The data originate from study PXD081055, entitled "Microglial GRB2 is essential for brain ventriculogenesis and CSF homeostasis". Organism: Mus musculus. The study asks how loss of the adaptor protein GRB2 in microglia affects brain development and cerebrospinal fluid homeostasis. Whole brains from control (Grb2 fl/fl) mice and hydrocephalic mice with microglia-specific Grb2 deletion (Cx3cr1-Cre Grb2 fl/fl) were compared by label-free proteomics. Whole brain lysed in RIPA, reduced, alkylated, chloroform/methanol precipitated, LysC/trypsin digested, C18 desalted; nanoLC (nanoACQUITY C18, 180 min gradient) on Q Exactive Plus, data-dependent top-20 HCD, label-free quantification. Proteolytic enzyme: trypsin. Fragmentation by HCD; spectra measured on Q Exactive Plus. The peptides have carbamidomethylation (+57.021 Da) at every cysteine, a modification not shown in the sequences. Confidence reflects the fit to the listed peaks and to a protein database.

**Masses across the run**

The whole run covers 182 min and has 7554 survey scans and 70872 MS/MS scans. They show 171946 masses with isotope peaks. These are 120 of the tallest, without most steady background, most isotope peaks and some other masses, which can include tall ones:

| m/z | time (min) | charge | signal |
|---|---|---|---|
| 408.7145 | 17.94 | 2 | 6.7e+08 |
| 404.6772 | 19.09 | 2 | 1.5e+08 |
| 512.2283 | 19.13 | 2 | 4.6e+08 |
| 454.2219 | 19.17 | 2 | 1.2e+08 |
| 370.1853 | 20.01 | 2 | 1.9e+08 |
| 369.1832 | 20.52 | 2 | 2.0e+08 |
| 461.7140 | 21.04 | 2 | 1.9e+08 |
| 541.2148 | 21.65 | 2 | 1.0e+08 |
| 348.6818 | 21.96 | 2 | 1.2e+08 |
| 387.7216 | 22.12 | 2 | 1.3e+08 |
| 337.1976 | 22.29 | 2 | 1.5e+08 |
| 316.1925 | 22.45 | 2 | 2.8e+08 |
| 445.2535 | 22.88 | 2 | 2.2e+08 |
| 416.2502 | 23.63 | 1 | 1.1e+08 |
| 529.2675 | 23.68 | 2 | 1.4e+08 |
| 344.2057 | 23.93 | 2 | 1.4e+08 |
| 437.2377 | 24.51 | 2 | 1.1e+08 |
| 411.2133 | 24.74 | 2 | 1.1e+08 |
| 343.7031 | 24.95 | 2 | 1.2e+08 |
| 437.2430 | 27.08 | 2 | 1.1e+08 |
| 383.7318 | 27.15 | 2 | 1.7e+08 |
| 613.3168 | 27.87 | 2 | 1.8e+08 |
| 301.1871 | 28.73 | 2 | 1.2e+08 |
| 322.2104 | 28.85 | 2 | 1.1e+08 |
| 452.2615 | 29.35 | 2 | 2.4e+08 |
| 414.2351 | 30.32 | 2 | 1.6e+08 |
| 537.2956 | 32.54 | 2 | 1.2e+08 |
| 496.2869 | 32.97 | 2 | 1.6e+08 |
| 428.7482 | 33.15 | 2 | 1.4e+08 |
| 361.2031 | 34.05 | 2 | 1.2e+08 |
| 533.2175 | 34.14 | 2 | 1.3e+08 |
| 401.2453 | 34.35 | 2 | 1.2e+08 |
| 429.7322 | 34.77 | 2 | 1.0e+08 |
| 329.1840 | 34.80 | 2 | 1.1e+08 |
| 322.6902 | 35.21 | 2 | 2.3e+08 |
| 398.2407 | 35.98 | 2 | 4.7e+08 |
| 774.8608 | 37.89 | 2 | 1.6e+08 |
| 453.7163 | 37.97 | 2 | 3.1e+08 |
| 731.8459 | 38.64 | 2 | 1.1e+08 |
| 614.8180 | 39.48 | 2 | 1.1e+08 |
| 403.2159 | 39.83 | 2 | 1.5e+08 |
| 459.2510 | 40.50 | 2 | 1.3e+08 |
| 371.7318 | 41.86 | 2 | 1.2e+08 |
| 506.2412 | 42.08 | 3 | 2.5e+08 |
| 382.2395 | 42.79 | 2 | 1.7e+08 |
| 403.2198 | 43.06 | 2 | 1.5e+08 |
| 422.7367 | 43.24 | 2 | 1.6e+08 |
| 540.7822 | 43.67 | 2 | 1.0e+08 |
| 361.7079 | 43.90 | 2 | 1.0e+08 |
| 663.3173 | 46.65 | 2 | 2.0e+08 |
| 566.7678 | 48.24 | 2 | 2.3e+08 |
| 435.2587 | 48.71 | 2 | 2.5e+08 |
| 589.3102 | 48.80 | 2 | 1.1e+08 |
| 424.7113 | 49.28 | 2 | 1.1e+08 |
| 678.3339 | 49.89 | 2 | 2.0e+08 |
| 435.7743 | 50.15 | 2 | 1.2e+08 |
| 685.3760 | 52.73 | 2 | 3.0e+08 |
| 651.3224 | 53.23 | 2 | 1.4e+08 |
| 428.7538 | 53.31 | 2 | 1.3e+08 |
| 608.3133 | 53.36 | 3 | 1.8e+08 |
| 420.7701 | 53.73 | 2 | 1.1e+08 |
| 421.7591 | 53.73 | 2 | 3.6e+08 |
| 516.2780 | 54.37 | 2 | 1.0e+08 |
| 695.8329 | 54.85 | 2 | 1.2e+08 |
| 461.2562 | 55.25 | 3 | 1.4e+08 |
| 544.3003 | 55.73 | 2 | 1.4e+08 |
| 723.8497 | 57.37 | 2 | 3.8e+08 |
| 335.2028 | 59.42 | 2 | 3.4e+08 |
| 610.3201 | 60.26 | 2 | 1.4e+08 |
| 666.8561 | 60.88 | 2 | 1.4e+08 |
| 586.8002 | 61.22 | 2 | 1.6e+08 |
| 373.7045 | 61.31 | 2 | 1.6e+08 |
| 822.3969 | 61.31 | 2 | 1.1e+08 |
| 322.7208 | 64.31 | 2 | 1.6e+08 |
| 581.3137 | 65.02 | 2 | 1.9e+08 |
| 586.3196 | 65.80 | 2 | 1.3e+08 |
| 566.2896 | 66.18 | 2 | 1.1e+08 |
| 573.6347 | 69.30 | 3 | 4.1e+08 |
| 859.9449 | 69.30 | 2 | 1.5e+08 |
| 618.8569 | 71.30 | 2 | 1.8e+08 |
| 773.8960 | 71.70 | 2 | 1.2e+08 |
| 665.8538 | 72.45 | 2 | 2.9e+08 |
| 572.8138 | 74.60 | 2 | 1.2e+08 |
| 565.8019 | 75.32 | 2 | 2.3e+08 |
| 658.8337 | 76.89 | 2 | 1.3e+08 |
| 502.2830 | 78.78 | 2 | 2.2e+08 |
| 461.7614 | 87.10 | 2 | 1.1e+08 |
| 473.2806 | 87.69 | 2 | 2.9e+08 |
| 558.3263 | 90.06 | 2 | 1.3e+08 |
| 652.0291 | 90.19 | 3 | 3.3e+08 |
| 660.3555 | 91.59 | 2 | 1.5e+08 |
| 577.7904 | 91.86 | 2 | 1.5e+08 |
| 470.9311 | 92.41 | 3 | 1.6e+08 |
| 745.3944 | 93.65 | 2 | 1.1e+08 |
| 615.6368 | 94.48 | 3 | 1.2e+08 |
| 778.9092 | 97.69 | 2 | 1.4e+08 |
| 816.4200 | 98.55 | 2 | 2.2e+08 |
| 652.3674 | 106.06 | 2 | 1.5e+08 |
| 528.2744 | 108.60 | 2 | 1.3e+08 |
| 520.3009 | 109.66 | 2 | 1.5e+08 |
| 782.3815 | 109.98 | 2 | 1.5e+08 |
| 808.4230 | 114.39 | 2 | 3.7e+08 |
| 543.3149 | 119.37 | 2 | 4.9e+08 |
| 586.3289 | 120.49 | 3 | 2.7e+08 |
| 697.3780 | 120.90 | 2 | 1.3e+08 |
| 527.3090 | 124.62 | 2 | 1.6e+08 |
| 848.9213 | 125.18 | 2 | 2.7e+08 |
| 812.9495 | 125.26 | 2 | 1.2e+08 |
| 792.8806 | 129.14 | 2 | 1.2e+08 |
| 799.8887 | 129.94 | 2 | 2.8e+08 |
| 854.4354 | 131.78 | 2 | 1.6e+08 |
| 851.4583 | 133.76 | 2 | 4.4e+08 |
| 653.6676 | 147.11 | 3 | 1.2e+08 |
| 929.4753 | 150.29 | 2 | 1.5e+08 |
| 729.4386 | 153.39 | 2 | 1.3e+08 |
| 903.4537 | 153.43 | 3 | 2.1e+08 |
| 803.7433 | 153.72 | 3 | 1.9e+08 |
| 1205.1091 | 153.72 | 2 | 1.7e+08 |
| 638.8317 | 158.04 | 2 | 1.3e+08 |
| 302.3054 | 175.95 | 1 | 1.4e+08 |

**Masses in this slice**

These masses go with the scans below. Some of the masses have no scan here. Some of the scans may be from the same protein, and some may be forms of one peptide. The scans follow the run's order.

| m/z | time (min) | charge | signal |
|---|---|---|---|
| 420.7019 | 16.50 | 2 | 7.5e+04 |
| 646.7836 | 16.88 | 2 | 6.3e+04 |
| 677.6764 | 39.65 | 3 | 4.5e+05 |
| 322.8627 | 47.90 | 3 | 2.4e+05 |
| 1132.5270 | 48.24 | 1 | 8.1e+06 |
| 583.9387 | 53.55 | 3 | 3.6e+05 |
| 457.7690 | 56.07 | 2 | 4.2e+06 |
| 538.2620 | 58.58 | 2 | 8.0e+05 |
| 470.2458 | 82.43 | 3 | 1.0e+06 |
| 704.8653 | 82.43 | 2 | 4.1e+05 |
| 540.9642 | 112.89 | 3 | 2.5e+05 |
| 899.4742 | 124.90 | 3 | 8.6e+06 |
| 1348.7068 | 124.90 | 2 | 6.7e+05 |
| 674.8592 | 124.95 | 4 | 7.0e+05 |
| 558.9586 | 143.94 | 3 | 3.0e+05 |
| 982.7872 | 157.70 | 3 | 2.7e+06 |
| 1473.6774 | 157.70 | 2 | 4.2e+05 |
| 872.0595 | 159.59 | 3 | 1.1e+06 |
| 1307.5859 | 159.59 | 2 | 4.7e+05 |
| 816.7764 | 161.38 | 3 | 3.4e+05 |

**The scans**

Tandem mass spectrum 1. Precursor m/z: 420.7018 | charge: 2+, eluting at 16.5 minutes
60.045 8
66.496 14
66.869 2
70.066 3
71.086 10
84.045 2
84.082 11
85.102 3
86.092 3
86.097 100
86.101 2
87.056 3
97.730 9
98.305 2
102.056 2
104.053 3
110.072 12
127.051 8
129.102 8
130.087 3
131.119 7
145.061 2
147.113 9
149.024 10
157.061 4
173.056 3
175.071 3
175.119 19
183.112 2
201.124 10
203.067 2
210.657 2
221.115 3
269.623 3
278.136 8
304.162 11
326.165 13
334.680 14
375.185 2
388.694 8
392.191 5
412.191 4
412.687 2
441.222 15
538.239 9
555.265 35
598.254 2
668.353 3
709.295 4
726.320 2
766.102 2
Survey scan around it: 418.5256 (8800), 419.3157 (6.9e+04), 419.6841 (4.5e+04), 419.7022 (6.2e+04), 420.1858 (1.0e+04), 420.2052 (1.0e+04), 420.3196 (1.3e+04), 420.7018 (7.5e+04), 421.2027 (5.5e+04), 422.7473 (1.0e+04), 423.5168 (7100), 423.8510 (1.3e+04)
What each peak is: 175.119 [y1] | 304.162 [y2] | 441.222 [y3] | 555.265 [y4] | 278.136 [y4^2] | 668.353 [y5] | 334.680 [y5^2] | 392.191 [y6^2] | 173.056 [b2] | 538.239 [y4-NH3] | 269.623 [y4-NH3^2] | 326.165 [y5-NH3^2] | 145.061 [a2] | 412.191 [precursor-NH3^2] | 84.045 [immonium E-H2O] | 86.097 [immonium L/I] | 87.056 [immonium N] | 102.056 [immonium E] | 110.072 [immonium H]
Possible peptides:
  GDINHER (confidence 99%)
Source protein: Sodium/potassium-transporting ATPase subunit beta-1 (Atp1b1, P14094)

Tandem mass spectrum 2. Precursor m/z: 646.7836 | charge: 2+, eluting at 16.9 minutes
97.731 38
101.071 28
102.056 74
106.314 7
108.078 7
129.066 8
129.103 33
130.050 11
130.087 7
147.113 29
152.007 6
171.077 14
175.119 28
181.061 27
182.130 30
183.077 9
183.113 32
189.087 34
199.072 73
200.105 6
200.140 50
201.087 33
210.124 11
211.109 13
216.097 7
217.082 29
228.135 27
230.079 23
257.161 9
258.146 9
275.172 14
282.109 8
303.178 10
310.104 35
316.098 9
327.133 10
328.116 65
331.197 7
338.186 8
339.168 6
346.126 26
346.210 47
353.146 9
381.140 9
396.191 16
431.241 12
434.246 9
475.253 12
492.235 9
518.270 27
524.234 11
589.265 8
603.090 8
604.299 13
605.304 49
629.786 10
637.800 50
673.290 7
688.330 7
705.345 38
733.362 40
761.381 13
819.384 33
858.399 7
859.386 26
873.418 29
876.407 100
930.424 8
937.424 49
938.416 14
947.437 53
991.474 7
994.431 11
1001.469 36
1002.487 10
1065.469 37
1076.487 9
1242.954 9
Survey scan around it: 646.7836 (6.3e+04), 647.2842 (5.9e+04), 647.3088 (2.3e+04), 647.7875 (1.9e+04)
What each peak is: 147.113 [y1] | 275.172 [y2] | 346.210 [y3] | 475.253 [y4] | 604.299 [y5] | 705.345 [y6] | 819.384 [y7] | 876.407 [y8] | 947.437 [y9] | 1076.487 [y10] | 217.082 [b2] | 346.126 [b3] | 129.103 [y1-H2O] | 130.087 [y1-NH3] | 257.161 [y2-H2O] | 258.146 [y2-NH3] | 858.399 [y8-H2O] | 859.386 [y8-NH3] | 930.424 [y9-NH3] | 199.072 [b2-H2O] | 328.116 [b3-H2O] | 102.056 [a1] | 189.087 [a2] | 129.066 [int. AG] | 183.077 [int. EA-H2O] | 200.105 [int. AQ] | 201.087 [int. EA] | 216.097 [int. NT] | 101.071 [immonium Q]
Possible peptides:
  ESEAGNTEEAQK (confidence 99%)
Source protein: Protein FAM114A2 (Fam114a2, Q8VE88)
Probably co-isolated: QVQGM[+15.9949]QSSQQR (2+), giving 175.119 [y1] | 228.135 [b2] | 303.178 [y2] | 431.241 [y3] | 518.270 [y4] | 605.304 [y5] | 733.362 [y6] | 937.424 [y8]

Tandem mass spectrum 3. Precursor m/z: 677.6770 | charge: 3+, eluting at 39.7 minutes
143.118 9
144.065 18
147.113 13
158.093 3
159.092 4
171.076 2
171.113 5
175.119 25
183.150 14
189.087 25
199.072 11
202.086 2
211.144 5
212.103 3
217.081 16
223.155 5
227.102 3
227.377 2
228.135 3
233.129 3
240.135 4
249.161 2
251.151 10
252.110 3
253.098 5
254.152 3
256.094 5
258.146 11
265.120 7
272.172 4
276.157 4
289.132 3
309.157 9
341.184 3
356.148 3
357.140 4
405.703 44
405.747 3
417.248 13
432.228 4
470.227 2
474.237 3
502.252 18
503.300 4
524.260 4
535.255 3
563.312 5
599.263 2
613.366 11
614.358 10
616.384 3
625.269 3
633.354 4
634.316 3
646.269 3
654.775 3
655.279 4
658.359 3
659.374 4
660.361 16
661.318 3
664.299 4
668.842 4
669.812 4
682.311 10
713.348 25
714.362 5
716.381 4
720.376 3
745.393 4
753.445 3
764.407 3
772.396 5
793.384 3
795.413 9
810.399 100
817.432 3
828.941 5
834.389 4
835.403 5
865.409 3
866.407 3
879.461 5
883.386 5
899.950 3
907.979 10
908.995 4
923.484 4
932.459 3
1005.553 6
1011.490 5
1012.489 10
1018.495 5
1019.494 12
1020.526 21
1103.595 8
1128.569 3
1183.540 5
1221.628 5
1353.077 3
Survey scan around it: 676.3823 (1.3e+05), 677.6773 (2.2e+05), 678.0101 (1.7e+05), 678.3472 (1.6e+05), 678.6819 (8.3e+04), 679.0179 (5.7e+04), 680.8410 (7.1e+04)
What each peak is: 147.113 [y1] | 276.157 [y2] | 502.252 [y4] | 713.348 [y6] | 810.399 [y7] | 405.703 [y7^2] | 923.484 [y8] | 1020.526 [y9] | 772.396 [y14^2] | 828.941 [y15^2] | 879.461 [y16^2] | 907.979 [y17^2] | 217.081 [b2] | 883.386 [b9] | 1011.490 [b10] | 1221.628 [b12] | 258.146 [y2-H2O] | 599.263 [y5-NH3] | 793.384 [y7-NH3] | 199.072 [b2-H2O] | 256.094 [b3-H2O] | 357.140 [b4-H2O] | 470.227 [b5-H2O] | 189.087 [a2] | 183.150 [int. PL-CO] | 211.144 [int. PL] | 212.103 [int. PN] | 227.102 [int. PE] | 228.135 [int. LN] | 252.110 [int. NH] | 309.157 [int. PPN] | 356.148 [int. PEE] | 535.255 [int. PPNPE] | 664.299 [int. PPNPEE]
Possible peptides:
  DTGTLNHGSKPLPPNPEEK (confidence 99%)
Source protein: Serine/threonine-protein kinase PAK 1 (Pak1, O88643)

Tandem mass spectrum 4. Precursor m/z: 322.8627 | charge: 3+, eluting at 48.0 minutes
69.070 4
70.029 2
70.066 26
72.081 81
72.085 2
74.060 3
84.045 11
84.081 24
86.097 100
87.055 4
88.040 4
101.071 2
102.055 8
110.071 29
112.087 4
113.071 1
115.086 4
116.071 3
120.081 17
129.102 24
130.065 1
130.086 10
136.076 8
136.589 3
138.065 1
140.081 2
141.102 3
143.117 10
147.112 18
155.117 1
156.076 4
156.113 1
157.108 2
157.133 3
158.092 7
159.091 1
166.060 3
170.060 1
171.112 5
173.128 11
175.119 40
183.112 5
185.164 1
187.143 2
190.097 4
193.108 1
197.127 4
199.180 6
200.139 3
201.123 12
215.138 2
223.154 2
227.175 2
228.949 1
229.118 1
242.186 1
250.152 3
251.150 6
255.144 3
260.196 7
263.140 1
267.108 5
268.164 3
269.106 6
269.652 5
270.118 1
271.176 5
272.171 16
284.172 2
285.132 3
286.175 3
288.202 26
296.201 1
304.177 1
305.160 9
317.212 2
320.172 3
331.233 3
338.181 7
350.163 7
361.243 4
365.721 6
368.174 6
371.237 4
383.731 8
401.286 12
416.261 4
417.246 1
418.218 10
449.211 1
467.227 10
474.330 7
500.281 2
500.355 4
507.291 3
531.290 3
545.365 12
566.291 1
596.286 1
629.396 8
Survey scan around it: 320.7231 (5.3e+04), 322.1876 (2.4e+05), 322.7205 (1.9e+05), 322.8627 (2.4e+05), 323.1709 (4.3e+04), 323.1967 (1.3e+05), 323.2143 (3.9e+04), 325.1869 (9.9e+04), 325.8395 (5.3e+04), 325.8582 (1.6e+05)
What each peak is: 175.119 [y1] | 288.202 [y2] | 401.286 [y3] | 500.355 [y4] | 629.396 [y5] | 383.731 [y6^2] | 201.123 [b2] | 338.181 [b3] | 467.227 [b4] | 566.291 [b5] | 157.108 [y1-H2O] | 158.092 [y1-NH3] | 271.176 [y2-NH3] | 183.112 [b2-H2O] | 320.172 [b3-H2O] | 449.211 [b4-H2O] | 173.128 [a2] | 199.180 [int. IL-CO] | 223.154 [int. IH-CO] | 227.175 [int. IL] | 229.118 [int. EV] | 251.150 [int. IH] | 267.108 [int. HE] | 72.081 [immonium V] | 84.045 [immonium E-H2O] | 86.097 [immonium L/I] | 102.055 [immonium E] | 110.071 [immonium H] | 112.087 [immonium R-NH3]
Possible peptides:
  SIHEVILR (confidence 99%)
Source protein: Dymeclin (Dym, Q8CHY3)

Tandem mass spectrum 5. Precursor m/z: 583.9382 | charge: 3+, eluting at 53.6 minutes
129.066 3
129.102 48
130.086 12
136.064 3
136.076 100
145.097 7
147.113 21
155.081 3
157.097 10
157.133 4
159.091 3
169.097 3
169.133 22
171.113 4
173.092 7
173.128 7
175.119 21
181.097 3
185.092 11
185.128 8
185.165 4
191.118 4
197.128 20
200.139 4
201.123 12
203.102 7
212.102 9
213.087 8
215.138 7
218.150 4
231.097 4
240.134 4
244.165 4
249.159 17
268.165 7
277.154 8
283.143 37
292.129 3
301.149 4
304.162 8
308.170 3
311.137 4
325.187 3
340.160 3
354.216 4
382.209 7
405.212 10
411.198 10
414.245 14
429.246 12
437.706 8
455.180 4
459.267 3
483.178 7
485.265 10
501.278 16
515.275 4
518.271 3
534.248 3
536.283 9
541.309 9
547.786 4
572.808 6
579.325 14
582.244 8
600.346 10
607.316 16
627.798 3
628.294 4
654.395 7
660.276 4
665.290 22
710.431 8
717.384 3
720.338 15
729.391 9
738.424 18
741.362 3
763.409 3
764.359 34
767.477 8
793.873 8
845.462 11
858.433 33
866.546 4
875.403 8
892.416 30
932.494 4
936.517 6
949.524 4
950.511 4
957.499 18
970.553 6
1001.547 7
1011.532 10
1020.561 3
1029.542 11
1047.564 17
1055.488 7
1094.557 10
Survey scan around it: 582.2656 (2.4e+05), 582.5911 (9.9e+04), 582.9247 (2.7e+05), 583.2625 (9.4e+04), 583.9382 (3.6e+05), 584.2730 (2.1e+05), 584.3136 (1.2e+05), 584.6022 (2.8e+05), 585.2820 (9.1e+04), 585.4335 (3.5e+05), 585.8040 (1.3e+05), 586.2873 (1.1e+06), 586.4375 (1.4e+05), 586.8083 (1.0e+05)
What each peak is: 175.119 [y1] | 414.245 [y4] | 501.278 [y5] | 600.346 [y6] | 729.391 [y7] | 858.433 [y8] | 957.499 [y9] | 1094.557 [y10] | 547.786 [y10^2] | 627.798 [y11^2] | 720.338 [y13^2] | 793.873 [y14^2] | 311.137 [b2] | 660.276 [b11-NH3^2] | 283.143 [a2] | 875.403 [precursor^2] | 240.134 [int. PAA] | 483.178 [int. ANCH] | 136.076 [immonium Y] | 628.294 [y11^2+i]
Possible peptides:
  YFANCHVEEVSPAAR (confidence 99%)
Source protein: Dehydrogenase/reductase SDR family member 13 (Dhrs13, Q5SS80)

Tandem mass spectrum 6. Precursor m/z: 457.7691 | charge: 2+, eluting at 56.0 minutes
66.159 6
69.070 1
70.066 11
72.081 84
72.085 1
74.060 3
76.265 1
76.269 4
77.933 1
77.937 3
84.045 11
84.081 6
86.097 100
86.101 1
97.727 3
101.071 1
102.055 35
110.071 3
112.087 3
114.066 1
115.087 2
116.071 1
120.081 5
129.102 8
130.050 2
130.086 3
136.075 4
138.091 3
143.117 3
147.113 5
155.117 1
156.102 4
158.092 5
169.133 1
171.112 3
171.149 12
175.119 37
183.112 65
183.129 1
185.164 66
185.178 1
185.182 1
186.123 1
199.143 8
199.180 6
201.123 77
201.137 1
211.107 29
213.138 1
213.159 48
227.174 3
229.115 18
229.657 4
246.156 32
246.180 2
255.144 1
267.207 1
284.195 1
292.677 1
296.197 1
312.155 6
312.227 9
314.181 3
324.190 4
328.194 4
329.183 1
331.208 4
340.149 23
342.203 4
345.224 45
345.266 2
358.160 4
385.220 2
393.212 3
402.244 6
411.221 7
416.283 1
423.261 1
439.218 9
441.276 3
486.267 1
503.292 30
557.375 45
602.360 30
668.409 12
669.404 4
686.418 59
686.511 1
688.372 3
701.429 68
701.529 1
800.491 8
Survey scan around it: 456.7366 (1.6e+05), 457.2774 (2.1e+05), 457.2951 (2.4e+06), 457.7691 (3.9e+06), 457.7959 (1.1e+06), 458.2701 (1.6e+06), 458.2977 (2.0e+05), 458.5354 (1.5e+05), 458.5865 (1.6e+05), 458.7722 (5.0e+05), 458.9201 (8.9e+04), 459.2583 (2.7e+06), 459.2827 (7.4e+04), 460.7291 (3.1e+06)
What each peak is: 175.119 [y1] | 246.156 [y2] | 345.224 [y3] | 229.657 [y4^2] | 557.375 [y5] | 686.418 [y6] | 229.115 [b2] | 358.160 [b3] | 158.092 [y1-NH3] | 328.194 [y3-NH3] | 441.276 [y4-NH3] | 668.409 [y6-H2O] | 211.107 [b2-H2O] | 340.149 [b3-H2O] | 439.218 [b4-H2O] | 102.055 [a1] | 201.123 [a2] | 143.117 [int. VA-CO] | 171.112 [int. VA] | 185.164 [int. VL-CO] | 213.159 [int. VL] | 284.195 [int. LVA] | 312.227 [int. VLV] | 324.190 [int. EVL-H2O] | 342.203 [int. EVL] | 72.081 [immonium V] | 84.045 [immonium E-H2O] | 86.097 [immonium L/I] | 112.087 [immonium R-NH3]
Possible peptides:
  EVEVLVAR (confidence 99%)
Source protein: Brevican core protein (Bcan, Q61361)

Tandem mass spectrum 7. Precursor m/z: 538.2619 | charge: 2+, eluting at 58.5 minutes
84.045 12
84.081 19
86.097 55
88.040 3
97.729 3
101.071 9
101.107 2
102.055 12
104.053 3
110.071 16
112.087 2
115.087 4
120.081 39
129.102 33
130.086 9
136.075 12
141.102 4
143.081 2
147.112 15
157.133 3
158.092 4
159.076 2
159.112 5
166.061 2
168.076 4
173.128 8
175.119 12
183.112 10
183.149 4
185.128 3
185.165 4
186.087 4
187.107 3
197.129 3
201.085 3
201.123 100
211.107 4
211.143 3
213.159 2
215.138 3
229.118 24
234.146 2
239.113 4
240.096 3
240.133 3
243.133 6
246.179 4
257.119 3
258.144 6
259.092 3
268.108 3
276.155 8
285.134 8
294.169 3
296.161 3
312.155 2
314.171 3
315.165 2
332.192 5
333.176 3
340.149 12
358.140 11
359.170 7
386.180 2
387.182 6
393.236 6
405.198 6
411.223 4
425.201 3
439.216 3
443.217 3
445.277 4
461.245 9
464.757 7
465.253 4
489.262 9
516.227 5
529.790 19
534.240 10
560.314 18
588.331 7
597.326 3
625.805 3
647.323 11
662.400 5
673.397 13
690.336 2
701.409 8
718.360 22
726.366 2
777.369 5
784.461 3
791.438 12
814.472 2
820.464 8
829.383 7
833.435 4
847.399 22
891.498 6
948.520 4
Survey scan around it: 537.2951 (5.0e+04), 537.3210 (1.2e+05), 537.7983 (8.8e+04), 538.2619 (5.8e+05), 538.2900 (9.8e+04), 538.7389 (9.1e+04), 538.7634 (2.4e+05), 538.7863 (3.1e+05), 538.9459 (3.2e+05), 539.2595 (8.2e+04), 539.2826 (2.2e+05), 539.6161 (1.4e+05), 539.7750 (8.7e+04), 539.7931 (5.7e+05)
What each peak is: 147.112 [y1] | 276.155 [y2] | 405.198 [y3] | 534.240 [y4] | 647.323 [y5] | 718.360 [y6] | 847.399 [y7] | 229.118 [b2] | 129.102 [y1-H2O] | 130.086 [y1-NH3] | 258.144 [y2-H2O] | 387.182 [y3-H2O] | 516.227 [y4-H2O] | 211.107 [b2-H2O] | 340.149 [b3-H2O] | 88.040 [a1] | 201.123 [a2] | 296.161 [int. LEA-H2O] | 314.171 [int. LEA] | 84.045 [immonium E-H2O] | 84.081 [immonium K-NH3] | 86.097 [immonium L/I] | 101.107 [immonium K] | 102.055 [immonium E]
Possible peptides:
  DLEALEEEK (confidence 99%)
Source protein: Brevican core protein (Bcan, Q61361)
Probably co-isolated: QGAFLVNTAR (2+), giving 175.119 [y1] | 186.087 [b2] | 461.245 [y4] | 560.314 [y5] | 673.397 [y6] | 820.464 [y7] | 891.498 [y8] | 948.520 [y9]

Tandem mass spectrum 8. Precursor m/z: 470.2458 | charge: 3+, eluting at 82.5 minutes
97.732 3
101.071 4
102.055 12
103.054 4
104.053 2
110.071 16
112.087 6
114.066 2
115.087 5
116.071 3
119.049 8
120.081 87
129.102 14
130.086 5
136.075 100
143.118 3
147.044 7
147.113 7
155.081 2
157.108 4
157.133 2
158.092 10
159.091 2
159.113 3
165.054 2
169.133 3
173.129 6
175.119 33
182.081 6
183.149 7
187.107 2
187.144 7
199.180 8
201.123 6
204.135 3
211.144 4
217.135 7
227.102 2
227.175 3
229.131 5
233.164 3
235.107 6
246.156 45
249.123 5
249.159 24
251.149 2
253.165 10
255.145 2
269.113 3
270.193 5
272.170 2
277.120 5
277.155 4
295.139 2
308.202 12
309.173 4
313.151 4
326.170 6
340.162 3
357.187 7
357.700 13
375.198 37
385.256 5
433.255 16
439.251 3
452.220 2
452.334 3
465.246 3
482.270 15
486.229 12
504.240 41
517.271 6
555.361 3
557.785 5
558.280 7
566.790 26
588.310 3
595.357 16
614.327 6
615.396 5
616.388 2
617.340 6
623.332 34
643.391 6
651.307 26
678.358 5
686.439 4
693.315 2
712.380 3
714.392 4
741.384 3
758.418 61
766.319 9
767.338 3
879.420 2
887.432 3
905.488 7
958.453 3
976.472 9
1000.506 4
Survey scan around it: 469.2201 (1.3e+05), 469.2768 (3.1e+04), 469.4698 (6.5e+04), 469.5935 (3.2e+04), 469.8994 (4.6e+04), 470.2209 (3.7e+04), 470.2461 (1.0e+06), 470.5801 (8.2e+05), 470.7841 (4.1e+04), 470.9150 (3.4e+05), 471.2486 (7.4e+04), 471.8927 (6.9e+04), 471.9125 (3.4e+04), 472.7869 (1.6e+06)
What each peak is: 175.119 [y1] | 246.156 [y2] | 375.198 [y3] | 504.240 [y4] | 651.307 [y5] | 879.420 [y7] | 976.472 [y8] | 566.790 [y9^2] | 623.332 [y10^2] | 277.155 [b2] | 433.255 [b3] | 643.391 [b5] | 758.418 [b6] | 905.488 [b7] | 157.108 [y1-H2O] | 158.092 [y1-NH3] | 229.131 [y2-NH3] | 357.187 [y3-H2O] | 486.229 [y4-H2O] | 958.453 [y8-H2O] | 557.785 [y9-H2O^2] | 558.280 [y9-NH3^2] | 614.327 [y10-H2O^2] | 249.159 [a2] | 615.396 [a5] | 183.149 [int. PL-CO] | 211.144 [int. PL] | 249.123 [int. FE-CO] | 270.193 [int. LR] | 277.120 [int. FE] | 326.170 [int. PLD] | 482.270 [int. RPLD] | 102.055 [immonium E] | 112.087 [immonium R-NH3] | 120.081 [immonium F] | 136.075 [immonium Y]
Possible peptides:
  YLRPLDFEEAR (confidence 99%)
Source protein: KIF-binding protein (Kifbp, Q6ZPU9)

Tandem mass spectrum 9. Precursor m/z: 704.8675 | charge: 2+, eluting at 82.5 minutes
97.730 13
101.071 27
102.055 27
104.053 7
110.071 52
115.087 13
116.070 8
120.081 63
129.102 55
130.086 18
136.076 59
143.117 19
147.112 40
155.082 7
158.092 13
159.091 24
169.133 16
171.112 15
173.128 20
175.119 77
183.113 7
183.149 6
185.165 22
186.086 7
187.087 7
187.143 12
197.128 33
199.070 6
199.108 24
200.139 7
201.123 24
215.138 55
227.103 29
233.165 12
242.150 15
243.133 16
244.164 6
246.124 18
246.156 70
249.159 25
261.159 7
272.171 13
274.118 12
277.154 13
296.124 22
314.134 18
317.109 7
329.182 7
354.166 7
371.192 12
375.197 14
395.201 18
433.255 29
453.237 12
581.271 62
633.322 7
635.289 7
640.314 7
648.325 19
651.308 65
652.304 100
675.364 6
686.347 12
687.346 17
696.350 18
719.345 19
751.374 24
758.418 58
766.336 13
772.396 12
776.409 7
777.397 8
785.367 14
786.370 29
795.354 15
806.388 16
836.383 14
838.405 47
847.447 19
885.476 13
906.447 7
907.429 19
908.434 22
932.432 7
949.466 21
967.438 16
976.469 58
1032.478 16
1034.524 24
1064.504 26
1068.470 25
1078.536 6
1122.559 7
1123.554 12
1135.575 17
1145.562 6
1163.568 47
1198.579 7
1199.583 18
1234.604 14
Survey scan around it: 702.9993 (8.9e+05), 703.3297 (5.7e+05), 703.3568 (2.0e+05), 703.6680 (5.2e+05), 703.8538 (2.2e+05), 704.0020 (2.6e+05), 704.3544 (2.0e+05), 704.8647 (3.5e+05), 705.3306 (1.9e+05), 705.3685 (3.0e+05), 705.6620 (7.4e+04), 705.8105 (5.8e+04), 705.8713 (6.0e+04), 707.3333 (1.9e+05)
The same neutral mass as scan 8, at another charge and at about the same time. Shared peaks include that scan's b2, b3, b6, y1, y2, y3, y5 and y8.
What each peak is: 175.119 [y1] | 246.156 [y2] | 375.197 [y3] | 651.308 [y5] | 766.336 [y6] | 976.469 [y8] | 277.154 [b2] | 433.255 [b3] | 758.418 [b6] | 1034.524 [b8] | 1163.568 [b9] | 1234.604 [b10] | 158.092 [y1-NH3] | 1145.562 [b9-H2O] | 249.159 [a2] | 1135.575 [a9] | 696.350 [precursor-NH3^2] | 102.055 [immonium E] | 120.081 [immonium F] | 136.076 [immonium Y]
Possible peptides:
  YLRPLDFEEAR (confidence 99%)
Source protein: KIF-binding protein (Kifbp, Q6ZPU9)

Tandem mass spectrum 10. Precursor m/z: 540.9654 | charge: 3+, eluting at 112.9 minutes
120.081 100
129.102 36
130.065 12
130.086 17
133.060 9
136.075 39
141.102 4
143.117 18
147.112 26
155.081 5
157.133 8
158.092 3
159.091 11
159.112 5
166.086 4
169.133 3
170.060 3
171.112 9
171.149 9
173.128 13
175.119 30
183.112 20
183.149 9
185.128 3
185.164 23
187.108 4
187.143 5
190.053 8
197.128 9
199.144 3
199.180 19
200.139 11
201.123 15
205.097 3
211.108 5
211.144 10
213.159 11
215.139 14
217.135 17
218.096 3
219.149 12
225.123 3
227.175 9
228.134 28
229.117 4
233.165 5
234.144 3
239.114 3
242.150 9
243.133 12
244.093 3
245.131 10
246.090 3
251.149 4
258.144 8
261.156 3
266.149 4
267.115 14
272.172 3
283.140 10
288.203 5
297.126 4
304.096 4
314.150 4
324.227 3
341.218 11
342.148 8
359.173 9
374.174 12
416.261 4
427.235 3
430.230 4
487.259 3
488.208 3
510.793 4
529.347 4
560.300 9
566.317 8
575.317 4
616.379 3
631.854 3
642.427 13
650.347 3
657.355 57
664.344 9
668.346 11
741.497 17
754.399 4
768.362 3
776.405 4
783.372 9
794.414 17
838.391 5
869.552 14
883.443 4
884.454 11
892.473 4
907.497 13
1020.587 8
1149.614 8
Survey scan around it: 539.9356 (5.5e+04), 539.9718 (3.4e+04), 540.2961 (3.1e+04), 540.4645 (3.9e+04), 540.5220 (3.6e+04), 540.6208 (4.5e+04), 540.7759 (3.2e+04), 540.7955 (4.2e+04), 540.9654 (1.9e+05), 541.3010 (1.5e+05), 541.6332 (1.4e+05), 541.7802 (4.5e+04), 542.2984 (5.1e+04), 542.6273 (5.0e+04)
What each peak is: 147.112 [y1] | 560.300 [y5] | 657.355 [y6] | 794.414 [y7] | 907.497 [y8] | 1020.587 [y9] | 510.793 [y9^2] | 1149.614 [y10] | 575.317 [y10^2] | 631.854 [y11^2] | 754.399 [y13^2] | 228.134 [b2] | 359.173 [b3] | 129.102 [y1-H2O] | 130.086 [y1-NH3] | 258.144 [y2-H2O] | 776.405 [y7-H2O] | 566.317 [y10-H2O^2] | 211.108 [b2-NH3] | 342.148 [b3-NH3] | 200.139 [a2] | 283.140 [int. PGQ] | 374.174 [int. MLE] | 487.259 [int. MLEI]
Possible peptides:
  LNMLEIIHPGQVEK (confidence 99%)
Source protein: IQ calmodulin-binding motif-containing protein 1 (Iqcb1, Q8BP00)

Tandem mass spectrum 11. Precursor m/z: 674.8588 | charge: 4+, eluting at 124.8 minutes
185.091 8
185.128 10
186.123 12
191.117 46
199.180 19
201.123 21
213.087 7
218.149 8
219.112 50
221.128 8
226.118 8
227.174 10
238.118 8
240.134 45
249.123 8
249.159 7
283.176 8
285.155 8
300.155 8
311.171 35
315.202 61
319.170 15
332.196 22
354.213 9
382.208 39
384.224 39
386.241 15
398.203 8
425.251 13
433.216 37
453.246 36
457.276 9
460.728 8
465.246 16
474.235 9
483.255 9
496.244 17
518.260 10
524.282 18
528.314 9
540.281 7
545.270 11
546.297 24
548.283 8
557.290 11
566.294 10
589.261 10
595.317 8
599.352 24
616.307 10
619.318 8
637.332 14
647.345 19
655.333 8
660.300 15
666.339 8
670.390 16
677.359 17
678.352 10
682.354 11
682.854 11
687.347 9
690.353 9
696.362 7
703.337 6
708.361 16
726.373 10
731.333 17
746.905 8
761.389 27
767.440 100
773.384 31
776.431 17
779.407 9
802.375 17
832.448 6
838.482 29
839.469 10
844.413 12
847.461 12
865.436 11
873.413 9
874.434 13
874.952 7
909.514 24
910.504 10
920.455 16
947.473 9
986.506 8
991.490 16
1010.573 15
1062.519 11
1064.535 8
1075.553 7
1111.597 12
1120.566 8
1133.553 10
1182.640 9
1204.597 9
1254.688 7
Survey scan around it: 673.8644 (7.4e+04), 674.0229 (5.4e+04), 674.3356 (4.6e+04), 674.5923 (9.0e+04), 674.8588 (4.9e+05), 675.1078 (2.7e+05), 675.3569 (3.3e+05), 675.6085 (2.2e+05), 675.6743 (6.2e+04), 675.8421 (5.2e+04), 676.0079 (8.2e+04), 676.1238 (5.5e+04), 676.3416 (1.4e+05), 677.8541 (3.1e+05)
What each peak is: 218.149 [y2] | 315.202 [y3] | 386.241 [y4] | 457.276 [y5] | 528.314 [y6] | 599.352 [y7] | 670.390 [y8] | 767.440 [y9] | 384.224 [y9^2] | 838.482 [y10] | 909.514 [y11] | 1010.573 [y12] | 1111.597 [y13] | 1182.640 [y14] | 746.905 [y18^2] | 219.112 [b2] | 332.196 [b3] | 518.260 [b5] | 773.384 [b8] | 920.455 [b9] | 991.490 [b10] | 1062.519 [b11] | 1133.553 [b12] | 1204.597 [b13] | 201.123 [y2-NH3] | 191.117 [a2] | 240.134 [int. AAP] | 285.155 [int. AAAA] | 300.155 [int. LAD] | 311.171 [int. AAAP] | 382.208 [int. PAAAA] | 453.246 [int. PAAAAA] | 474.235 [int. PSAFA] | 483.255 [int. PAAAAT] | 545.270 [int. PSAFAA]
Possible peptides:
  AFLADPSAFAAAAPAAAATTAAPAAAAAPAK (confidence 99%)
Source protein: Large ribosomal subunit protein uL10 (Rplp0, P14869)

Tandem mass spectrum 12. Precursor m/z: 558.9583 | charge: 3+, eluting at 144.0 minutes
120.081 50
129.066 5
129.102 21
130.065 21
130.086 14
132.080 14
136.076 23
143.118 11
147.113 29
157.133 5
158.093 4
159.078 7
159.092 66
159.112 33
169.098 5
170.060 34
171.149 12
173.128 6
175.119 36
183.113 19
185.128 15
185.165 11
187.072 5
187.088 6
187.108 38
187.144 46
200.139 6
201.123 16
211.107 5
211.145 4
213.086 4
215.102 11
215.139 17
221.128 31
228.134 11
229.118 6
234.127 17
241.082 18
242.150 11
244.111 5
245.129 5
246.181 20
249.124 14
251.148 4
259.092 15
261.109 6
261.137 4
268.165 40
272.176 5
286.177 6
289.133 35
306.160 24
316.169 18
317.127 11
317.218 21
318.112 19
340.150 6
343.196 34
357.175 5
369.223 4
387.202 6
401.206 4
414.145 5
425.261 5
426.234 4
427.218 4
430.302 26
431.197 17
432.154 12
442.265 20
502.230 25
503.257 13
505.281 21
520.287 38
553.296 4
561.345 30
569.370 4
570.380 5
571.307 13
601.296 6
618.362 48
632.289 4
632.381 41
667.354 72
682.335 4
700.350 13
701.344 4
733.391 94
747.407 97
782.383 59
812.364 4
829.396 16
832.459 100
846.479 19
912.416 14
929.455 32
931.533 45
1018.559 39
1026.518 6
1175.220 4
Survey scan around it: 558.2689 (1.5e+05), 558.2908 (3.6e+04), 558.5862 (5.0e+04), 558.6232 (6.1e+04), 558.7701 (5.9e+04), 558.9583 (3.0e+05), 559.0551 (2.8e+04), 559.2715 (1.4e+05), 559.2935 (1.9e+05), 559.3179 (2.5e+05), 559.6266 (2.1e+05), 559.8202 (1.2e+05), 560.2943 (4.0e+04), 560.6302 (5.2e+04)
What each peak is: no assignments
Possible peptides: no confident match

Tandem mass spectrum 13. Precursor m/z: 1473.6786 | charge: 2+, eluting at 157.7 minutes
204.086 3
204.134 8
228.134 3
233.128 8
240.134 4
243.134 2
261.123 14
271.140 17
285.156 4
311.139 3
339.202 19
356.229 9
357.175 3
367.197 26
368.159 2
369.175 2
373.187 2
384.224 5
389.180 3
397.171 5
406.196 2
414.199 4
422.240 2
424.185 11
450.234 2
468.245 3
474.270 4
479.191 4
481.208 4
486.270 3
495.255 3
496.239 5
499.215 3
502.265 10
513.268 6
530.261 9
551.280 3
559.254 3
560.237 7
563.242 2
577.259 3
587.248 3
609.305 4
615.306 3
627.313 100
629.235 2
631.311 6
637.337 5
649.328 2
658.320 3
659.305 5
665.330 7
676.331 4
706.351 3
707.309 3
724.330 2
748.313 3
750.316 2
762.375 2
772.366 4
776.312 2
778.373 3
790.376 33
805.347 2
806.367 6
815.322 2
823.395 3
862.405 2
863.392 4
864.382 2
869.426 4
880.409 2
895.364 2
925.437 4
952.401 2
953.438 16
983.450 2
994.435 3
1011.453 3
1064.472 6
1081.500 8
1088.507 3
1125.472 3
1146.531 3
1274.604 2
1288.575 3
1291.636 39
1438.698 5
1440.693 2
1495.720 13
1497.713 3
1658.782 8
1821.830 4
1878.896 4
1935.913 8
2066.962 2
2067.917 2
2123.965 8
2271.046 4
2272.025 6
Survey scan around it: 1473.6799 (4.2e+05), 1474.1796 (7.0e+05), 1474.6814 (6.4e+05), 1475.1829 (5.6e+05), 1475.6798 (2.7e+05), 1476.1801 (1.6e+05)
What each peak is: 204.134 [y2] | 367.197 [y3] | 530.261 [y4] | 627.313 [y5] | 790.376 [y6] | 953.438 [y7] | 1081.500 [y8] | 1291.636 [y10] | 1438.698 [y11] | 1495.720 [y12] | 1658.782 [y13] | 1821.830 [y14] | 1878.896 [y15] | 1935.913 [y16] | 2066.962 [y17] | 2123.965 [y18] | 2271.046 [y19] | 271.140 [b3] | 384.224 [b4] | 513.268 [b5] | 676.331 [b6] | 823.395 [b7] | 880.409 [b8] | 1011.453 [b9] | 1288.575 [b12] | 1064.472 [y8-NH3] | 1274.604 [y10-NH3] | 495.255 [b5-H2O] | 496.239 [b5-NH3] | 658.320 [b6-H2O] | 659.305 [b6-NH3] | 806.367 [b7-NH3] | 862.405 [b8-H2O] | 863.392 [b8-NH3] | 994.435 [b9-NH3] | 356.229 [a4] | 228.134 [int. NI] | 233.128 [int. YP-CO] | 243.134 [int. IE] | 261.123 [int. YP] | 285.156 [int. GNI] | 311.139 [int. YF] | 339.202 [int. PLQ] | 357.175 [int. NIE] | 368.159 [int. YFG] | 406.196 [int. IEY] | 414.199 [int. GNIE] | 424.185 [int. YYP] | 481.208 [int. PYYG] | 486.270 [int. FPLQ] | 502.265 [int. PLQY] | 587.248 [int. YYPY] | 665.330 [int. PLQYY]
Possible peptides:
  VGNIEYFGMGGYYGFPLQYYPYYGK (confidence 99%)
Source protein: Sodium/potassium-transporting ATPase subunit beta-1 (Atp1b1, P14094)

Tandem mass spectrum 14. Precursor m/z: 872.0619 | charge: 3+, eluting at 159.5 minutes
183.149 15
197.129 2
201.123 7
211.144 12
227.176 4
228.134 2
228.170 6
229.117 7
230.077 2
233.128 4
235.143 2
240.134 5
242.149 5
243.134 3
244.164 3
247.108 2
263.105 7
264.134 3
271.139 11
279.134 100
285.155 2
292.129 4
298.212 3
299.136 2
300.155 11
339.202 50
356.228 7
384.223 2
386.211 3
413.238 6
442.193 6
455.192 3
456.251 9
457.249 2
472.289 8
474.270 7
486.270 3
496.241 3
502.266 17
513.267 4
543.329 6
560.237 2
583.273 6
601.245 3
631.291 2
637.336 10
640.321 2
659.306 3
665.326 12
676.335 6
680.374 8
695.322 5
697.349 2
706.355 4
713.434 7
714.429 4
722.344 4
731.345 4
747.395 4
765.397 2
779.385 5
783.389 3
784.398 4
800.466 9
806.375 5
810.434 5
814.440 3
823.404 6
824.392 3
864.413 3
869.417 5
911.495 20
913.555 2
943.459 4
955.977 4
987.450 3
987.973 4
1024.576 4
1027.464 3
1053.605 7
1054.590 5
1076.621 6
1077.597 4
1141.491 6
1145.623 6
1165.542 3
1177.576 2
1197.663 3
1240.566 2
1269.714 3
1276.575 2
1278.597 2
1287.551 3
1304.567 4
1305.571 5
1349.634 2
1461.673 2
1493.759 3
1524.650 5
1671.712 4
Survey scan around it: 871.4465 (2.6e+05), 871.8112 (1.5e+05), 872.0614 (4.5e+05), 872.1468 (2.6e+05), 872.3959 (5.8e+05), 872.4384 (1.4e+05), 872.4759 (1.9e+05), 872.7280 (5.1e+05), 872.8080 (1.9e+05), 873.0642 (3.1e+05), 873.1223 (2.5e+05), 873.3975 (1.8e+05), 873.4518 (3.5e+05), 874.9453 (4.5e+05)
Relative to scan 13, this peptide measures about 332.18 Da lighter. Shared peaks include that scan's b3, b4, b5, b6 and b7.
What each peak is: 279.134 [y2] | 442.193 [y3] | 943.459 [y7] | 271.139 [b3] | 384.223 [b4] | 513.267 [b5] | 676.335 [b6] | 823.404 [b7] | 1027.464 [b9] | 1141.491 [b11] | 1304.567 [b12] | 1524.650 [b14] | 1671.712 [b15] | 496.241 [b5-NH3] | 659.306 [b6-NH3] | 806.375 [b7-NH3] | 1240.566 [b12-CH4SO] | 1287.551 [b12-NH3] | 356.228 [a4] | 1276.575 [a12] | 285.155 [int. GNI] | 339.202 [int. PLQ] | 455.192 [int. QYY] | 486.270 [int. FPLQ] | 502.266 [int. PLQY] | 665.326 [int. PLQYY] | 1305.571 [b12+i]
Possible peptides:
  VGNIEYFGM[+15.9949]GGYYGFPLQYYPY (confidence 99%)
Source protein: Sodium/potassium-transporting ATPase subunit beta-1 (Atp1b1, P14094)

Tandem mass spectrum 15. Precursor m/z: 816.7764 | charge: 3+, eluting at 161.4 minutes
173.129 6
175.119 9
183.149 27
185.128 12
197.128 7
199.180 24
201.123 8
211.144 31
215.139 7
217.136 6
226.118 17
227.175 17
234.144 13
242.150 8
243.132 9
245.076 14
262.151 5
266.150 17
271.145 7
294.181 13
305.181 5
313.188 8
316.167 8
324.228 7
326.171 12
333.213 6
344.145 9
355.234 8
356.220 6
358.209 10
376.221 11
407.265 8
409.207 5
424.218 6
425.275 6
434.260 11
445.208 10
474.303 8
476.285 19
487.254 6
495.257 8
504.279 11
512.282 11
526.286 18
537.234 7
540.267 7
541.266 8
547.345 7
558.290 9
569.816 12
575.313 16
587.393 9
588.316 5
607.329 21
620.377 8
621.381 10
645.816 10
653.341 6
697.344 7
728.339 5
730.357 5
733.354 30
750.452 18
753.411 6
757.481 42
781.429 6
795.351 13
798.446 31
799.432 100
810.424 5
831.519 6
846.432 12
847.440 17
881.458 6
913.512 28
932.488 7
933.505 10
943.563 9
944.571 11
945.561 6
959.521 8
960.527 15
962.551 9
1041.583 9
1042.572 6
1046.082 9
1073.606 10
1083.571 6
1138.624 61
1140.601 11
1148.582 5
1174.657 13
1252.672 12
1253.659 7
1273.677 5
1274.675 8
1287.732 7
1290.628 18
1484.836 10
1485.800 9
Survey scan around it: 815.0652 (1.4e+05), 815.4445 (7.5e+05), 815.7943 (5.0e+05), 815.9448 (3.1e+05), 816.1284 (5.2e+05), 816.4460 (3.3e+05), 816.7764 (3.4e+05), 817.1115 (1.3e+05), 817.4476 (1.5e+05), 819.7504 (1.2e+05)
What each peak is: 175.119 [y1] | 262.151 [y2] | 474.303 [y4] | 587.393 [y5] | 750.452 [y6] | 913.512 [y7] | 1041.583 [y8] | 1138.624 [y9] | 569.816 [y9^2] | 1252.672 [y10] | 185.128 [b2] | 316.167 [b3] | 558.290 [b5] | 1083.571 [b10] | 512.282 [y8-H2O^2] | 781.429 [y13-H2O^2]
Possible peptides:
  IAMLEPLTVDLNPQYYLLVSR (confidence 99%)
Source protein: KIF-binding protein (Kifbp, Q6ZPU9)
Probably co-isolated: LLQPPAPIMPLDTNWPLLTVSK (3+), giving 227.175 [b2] | 234.144 [y2] | 333.213 [y3] | 355.234 [b3] | 434.260 [y4] | 547.345 [y5] | 620.377 [b6] | 757.481 [y7] | 943.563 [y8] | 1273.677 [y11]

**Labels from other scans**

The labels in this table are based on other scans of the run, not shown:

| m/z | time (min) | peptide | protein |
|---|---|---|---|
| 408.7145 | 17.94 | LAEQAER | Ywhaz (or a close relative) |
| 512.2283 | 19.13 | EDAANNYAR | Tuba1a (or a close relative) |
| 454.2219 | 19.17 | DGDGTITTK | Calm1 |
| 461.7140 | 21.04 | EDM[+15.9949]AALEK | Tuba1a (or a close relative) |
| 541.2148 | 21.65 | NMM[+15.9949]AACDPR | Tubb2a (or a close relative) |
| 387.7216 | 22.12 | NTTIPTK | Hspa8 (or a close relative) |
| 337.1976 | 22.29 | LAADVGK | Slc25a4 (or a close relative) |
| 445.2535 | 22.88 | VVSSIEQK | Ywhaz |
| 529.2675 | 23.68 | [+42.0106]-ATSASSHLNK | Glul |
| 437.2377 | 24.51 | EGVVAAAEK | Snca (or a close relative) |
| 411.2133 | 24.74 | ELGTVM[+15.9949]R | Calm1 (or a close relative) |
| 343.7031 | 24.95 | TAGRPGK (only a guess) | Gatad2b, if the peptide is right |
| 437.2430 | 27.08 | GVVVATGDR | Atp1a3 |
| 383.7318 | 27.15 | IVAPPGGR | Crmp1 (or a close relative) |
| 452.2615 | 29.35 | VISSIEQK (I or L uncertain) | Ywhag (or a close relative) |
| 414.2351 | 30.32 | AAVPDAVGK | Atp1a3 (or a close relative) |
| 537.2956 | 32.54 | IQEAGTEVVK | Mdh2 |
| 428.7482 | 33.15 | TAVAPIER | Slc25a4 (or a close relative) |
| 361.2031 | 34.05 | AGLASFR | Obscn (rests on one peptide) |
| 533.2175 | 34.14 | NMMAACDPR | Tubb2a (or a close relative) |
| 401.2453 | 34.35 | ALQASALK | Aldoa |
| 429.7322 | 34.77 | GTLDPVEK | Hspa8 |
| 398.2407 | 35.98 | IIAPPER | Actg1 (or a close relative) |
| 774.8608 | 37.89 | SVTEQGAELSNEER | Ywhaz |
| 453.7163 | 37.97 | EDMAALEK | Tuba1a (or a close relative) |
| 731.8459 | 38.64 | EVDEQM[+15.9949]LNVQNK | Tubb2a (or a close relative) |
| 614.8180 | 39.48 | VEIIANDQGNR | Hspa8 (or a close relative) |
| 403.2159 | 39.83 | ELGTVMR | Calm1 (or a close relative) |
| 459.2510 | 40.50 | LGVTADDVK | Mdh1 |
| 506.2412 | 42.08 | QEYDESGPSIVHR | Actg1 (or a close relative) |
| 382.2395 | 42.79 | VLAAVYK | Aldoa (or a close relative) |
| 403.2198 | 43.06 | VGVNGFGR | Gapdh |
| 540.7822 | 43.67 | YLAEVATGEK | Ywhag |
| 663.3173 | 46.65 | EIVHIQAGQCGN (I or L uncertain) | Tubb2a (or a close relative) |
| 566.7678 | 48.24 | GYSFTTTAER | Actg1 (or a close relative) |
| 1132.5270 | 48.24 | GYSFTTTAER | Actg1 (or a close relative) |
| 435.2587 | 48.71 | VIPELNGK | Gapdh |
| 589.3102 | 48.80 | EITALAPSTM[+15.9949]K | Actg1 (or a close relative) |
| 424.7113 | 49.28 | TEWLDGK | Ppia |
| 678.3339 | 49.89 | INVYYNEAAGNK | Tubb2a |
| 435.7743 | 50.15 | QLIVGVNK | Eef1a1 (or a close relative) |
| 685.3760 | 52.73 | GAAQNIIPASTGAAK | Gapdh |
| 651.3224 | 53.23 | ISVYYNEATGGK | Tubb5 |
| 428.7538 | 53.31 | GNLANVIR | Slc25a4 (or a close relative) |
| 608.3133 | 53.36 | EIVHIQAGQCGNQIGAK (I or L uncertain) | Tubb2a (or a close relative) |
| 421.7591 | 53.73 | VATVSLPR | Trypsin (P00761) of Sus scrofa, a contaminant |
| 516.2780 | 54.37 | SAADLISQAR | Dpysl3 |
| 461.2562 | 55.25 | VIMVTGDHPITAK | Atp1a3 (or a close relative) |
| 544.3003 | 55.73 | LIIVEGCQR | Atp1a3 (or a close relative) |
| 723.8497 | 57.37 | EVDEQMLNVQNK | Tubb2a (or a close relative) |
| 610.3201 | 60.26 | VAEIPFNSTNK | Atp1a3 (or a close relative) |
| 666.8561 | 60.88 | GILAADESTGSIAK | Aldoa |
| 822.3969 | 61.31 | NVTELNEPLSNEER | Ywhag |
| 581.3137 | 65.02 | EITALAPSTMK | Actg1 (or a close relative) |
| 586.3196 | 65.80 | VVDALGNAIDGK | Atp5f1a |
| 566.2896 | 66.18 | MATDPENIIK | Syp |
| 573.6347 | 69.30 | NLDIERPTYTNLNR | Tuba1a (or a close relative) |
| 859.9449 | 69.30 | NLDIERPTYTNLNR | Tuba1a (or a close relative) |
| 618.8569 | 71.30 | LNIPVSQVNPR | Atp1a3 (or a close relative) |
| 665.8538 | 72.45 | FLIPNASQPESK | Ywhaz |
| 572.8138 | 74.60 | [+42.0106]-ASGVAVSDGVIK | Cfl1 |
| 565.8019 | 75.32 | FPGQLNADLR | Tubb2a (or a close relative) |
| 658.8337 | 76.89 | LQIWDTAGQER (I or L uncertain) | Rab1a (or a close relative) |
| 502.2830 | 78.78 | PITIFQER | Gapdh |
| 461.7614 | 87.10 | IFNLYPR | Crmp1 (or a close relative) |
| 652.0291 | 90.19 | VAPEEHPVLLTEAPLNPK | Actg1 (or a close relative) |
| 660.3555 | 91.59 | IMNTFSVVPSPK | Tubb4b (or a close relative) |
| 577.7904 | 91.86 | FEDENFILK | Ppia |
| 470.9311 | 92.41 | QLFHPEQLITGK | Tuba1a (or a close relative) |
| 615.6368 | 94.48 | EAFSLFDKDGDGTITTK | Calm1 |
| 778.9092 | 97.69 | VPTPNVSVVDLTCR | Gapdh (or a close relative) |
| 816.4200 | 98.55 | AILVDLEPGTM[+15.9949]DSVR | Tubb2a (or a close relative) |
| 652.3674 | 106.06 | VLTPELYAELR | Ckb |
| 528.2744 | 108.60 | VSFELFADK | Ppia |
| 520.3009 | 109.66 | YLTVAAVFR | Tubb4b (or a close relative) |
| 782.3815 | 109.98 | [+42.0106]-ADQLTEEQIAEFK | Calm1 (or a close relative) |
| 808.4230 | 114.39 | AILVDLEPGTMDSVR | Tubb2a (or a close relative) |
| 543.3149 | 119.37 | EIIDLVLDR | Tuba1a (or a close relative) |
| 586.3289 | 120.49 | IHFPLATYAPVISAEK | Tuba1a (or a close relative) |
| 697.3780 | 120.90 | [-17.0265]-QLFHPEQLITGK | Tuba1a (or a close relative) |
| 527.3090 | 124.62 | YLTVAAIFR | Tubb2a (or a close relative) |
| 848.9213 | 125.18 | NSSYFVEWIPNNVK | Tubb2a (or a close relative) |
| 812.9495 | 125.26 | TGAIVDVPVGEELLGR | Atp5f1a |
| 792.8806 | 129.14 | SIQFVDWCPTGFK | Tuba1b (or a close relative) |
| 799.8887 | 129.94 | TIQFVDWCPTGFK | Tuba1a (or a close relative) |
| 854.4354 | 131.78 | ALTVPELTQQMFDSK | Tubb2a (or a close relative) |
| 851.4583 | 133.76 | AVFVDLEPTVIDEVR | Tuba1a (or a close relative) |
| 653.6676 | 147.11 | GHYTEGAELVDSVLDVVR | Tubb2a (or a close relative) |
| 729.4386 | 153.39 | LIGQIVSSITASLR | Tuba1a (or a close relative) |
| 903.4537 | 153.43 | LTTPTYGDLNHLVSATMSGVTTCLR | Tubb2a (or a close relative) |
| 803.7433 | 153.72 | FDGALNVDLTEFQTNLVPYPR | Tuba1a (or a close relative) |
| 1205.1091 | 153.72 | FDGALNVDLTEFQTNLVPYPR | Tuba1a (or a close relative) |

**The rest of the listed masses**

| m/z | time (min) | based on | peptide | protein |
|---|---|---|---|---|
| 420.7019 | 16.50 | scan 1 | GDINHER | Atp1b1 |
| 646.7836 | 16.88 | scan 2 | ESEAGNTEEAQK | Fam114a2 |
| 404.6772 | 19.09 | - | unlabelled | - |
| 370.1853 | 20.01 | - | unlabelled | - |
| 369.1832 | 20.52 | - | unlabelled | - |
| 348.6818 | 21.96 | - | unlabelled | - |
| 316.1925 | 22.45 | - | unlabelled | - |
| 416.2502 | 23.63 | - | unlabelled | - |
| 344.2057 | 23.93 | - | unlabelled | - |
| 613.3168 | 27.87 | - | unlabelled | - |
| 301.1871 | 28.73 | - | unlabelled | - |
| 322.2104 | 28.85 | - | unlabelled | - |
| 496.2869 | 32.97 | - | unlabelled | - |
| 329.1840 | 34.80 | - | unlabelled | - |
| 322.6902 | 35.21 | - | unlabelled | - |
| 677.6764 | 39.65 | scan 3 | DTGTLNHGSKPLPPNPEEK | Pak1 |
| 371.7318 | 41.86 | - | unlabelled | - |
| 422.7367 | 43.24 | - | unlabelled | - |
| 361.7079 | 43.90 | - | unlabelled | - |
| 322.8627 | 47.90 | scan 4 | SIHEVILR | Dym |
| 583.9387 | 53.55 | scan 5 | YFANCHVEEVSPAAR | Dhrs13 |
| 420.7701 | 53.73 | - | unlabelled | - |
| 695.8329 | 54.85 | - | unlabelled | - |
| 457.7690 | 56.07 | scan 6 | EVEVLVAR | Bcan |
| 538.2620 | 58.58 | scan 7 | DLEALEEEK | Bcan |
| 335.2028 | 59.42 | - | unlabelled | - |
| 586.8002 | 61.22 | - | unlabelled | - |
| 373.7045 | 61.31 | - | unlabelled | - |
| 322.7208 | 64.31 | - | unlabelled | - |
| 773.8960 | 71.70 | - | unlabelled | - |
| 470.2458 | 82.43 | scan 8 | YLRPLDFEEAR | Kifbp |
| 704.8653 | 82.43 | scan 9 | YLRPLDFEEAR | Kifbp |
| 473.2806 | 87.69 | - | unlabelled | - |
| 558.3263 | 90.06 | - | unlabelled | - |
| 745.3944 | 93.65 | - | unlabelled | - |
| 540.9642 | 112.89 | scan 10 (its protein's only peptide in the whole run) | LNMLEIIHPGQVEK | Iqcb1 (rests on one peptide) |
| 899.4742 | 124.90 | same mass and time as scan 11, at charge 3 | AFLADPSAFAAAAPAAAATTAAPAAAAAPAK | Rplp0 |
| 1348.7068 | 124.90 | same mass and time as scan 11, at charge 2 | AFLADPSAFAAAAPAAAATTAAPAAAAAPAK | Rplp0 |
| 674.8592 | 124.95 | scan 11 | AFLADPSAFAAAAPAAAATTAAPAAAAAPAK | Rplp0 |
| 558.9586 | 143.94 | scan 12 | unlabelled | - |
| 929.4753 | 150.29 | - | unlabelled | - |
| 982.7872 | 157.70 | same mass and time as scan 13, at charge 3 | VGNIEYFGMGGYYGFPLQYYPYYGK | Atp1b1 |
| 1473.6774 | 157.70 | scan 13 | VGNIEYFGMGGYYGFPLQYYPYYGK | Atp1b1 |
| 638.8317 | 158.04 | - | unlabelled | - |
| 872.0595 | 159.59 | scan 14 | VGNIEYFGM[+15.9949]GGYYGFPLQYYPY | Atp1b1 |
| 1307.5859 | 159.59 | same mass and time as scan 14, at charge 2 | VGNIEYFGM[+15.9949]GGYYGFPLQYYPY | Atp1b1 |
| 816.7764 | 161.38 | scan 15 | IAMLEPLTVDLNPQYYLLVSR | Kifbp |
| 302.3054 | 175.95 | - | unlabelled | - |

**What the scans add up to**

- Scans 1, 13 and 14: 3 peptides of Sodium/potassium-transporting ATPase subunit beta-1 (Atp1b1, P14094). These scans cover residues 137-143 and 225-249 of its 304 residues.
- Scans 6 and 7: 2 peptides of Brevican core protein (Bcan, Q61361). These scans cover residues 86-93 and 456-464 of its 883 residues.
- Scans 8, 9 and 15: 2 peptides of KIF-binding protein (Kifbp, Q6ZPU9). These scans cover residues 379-389 and 447-467 of its 617 residues.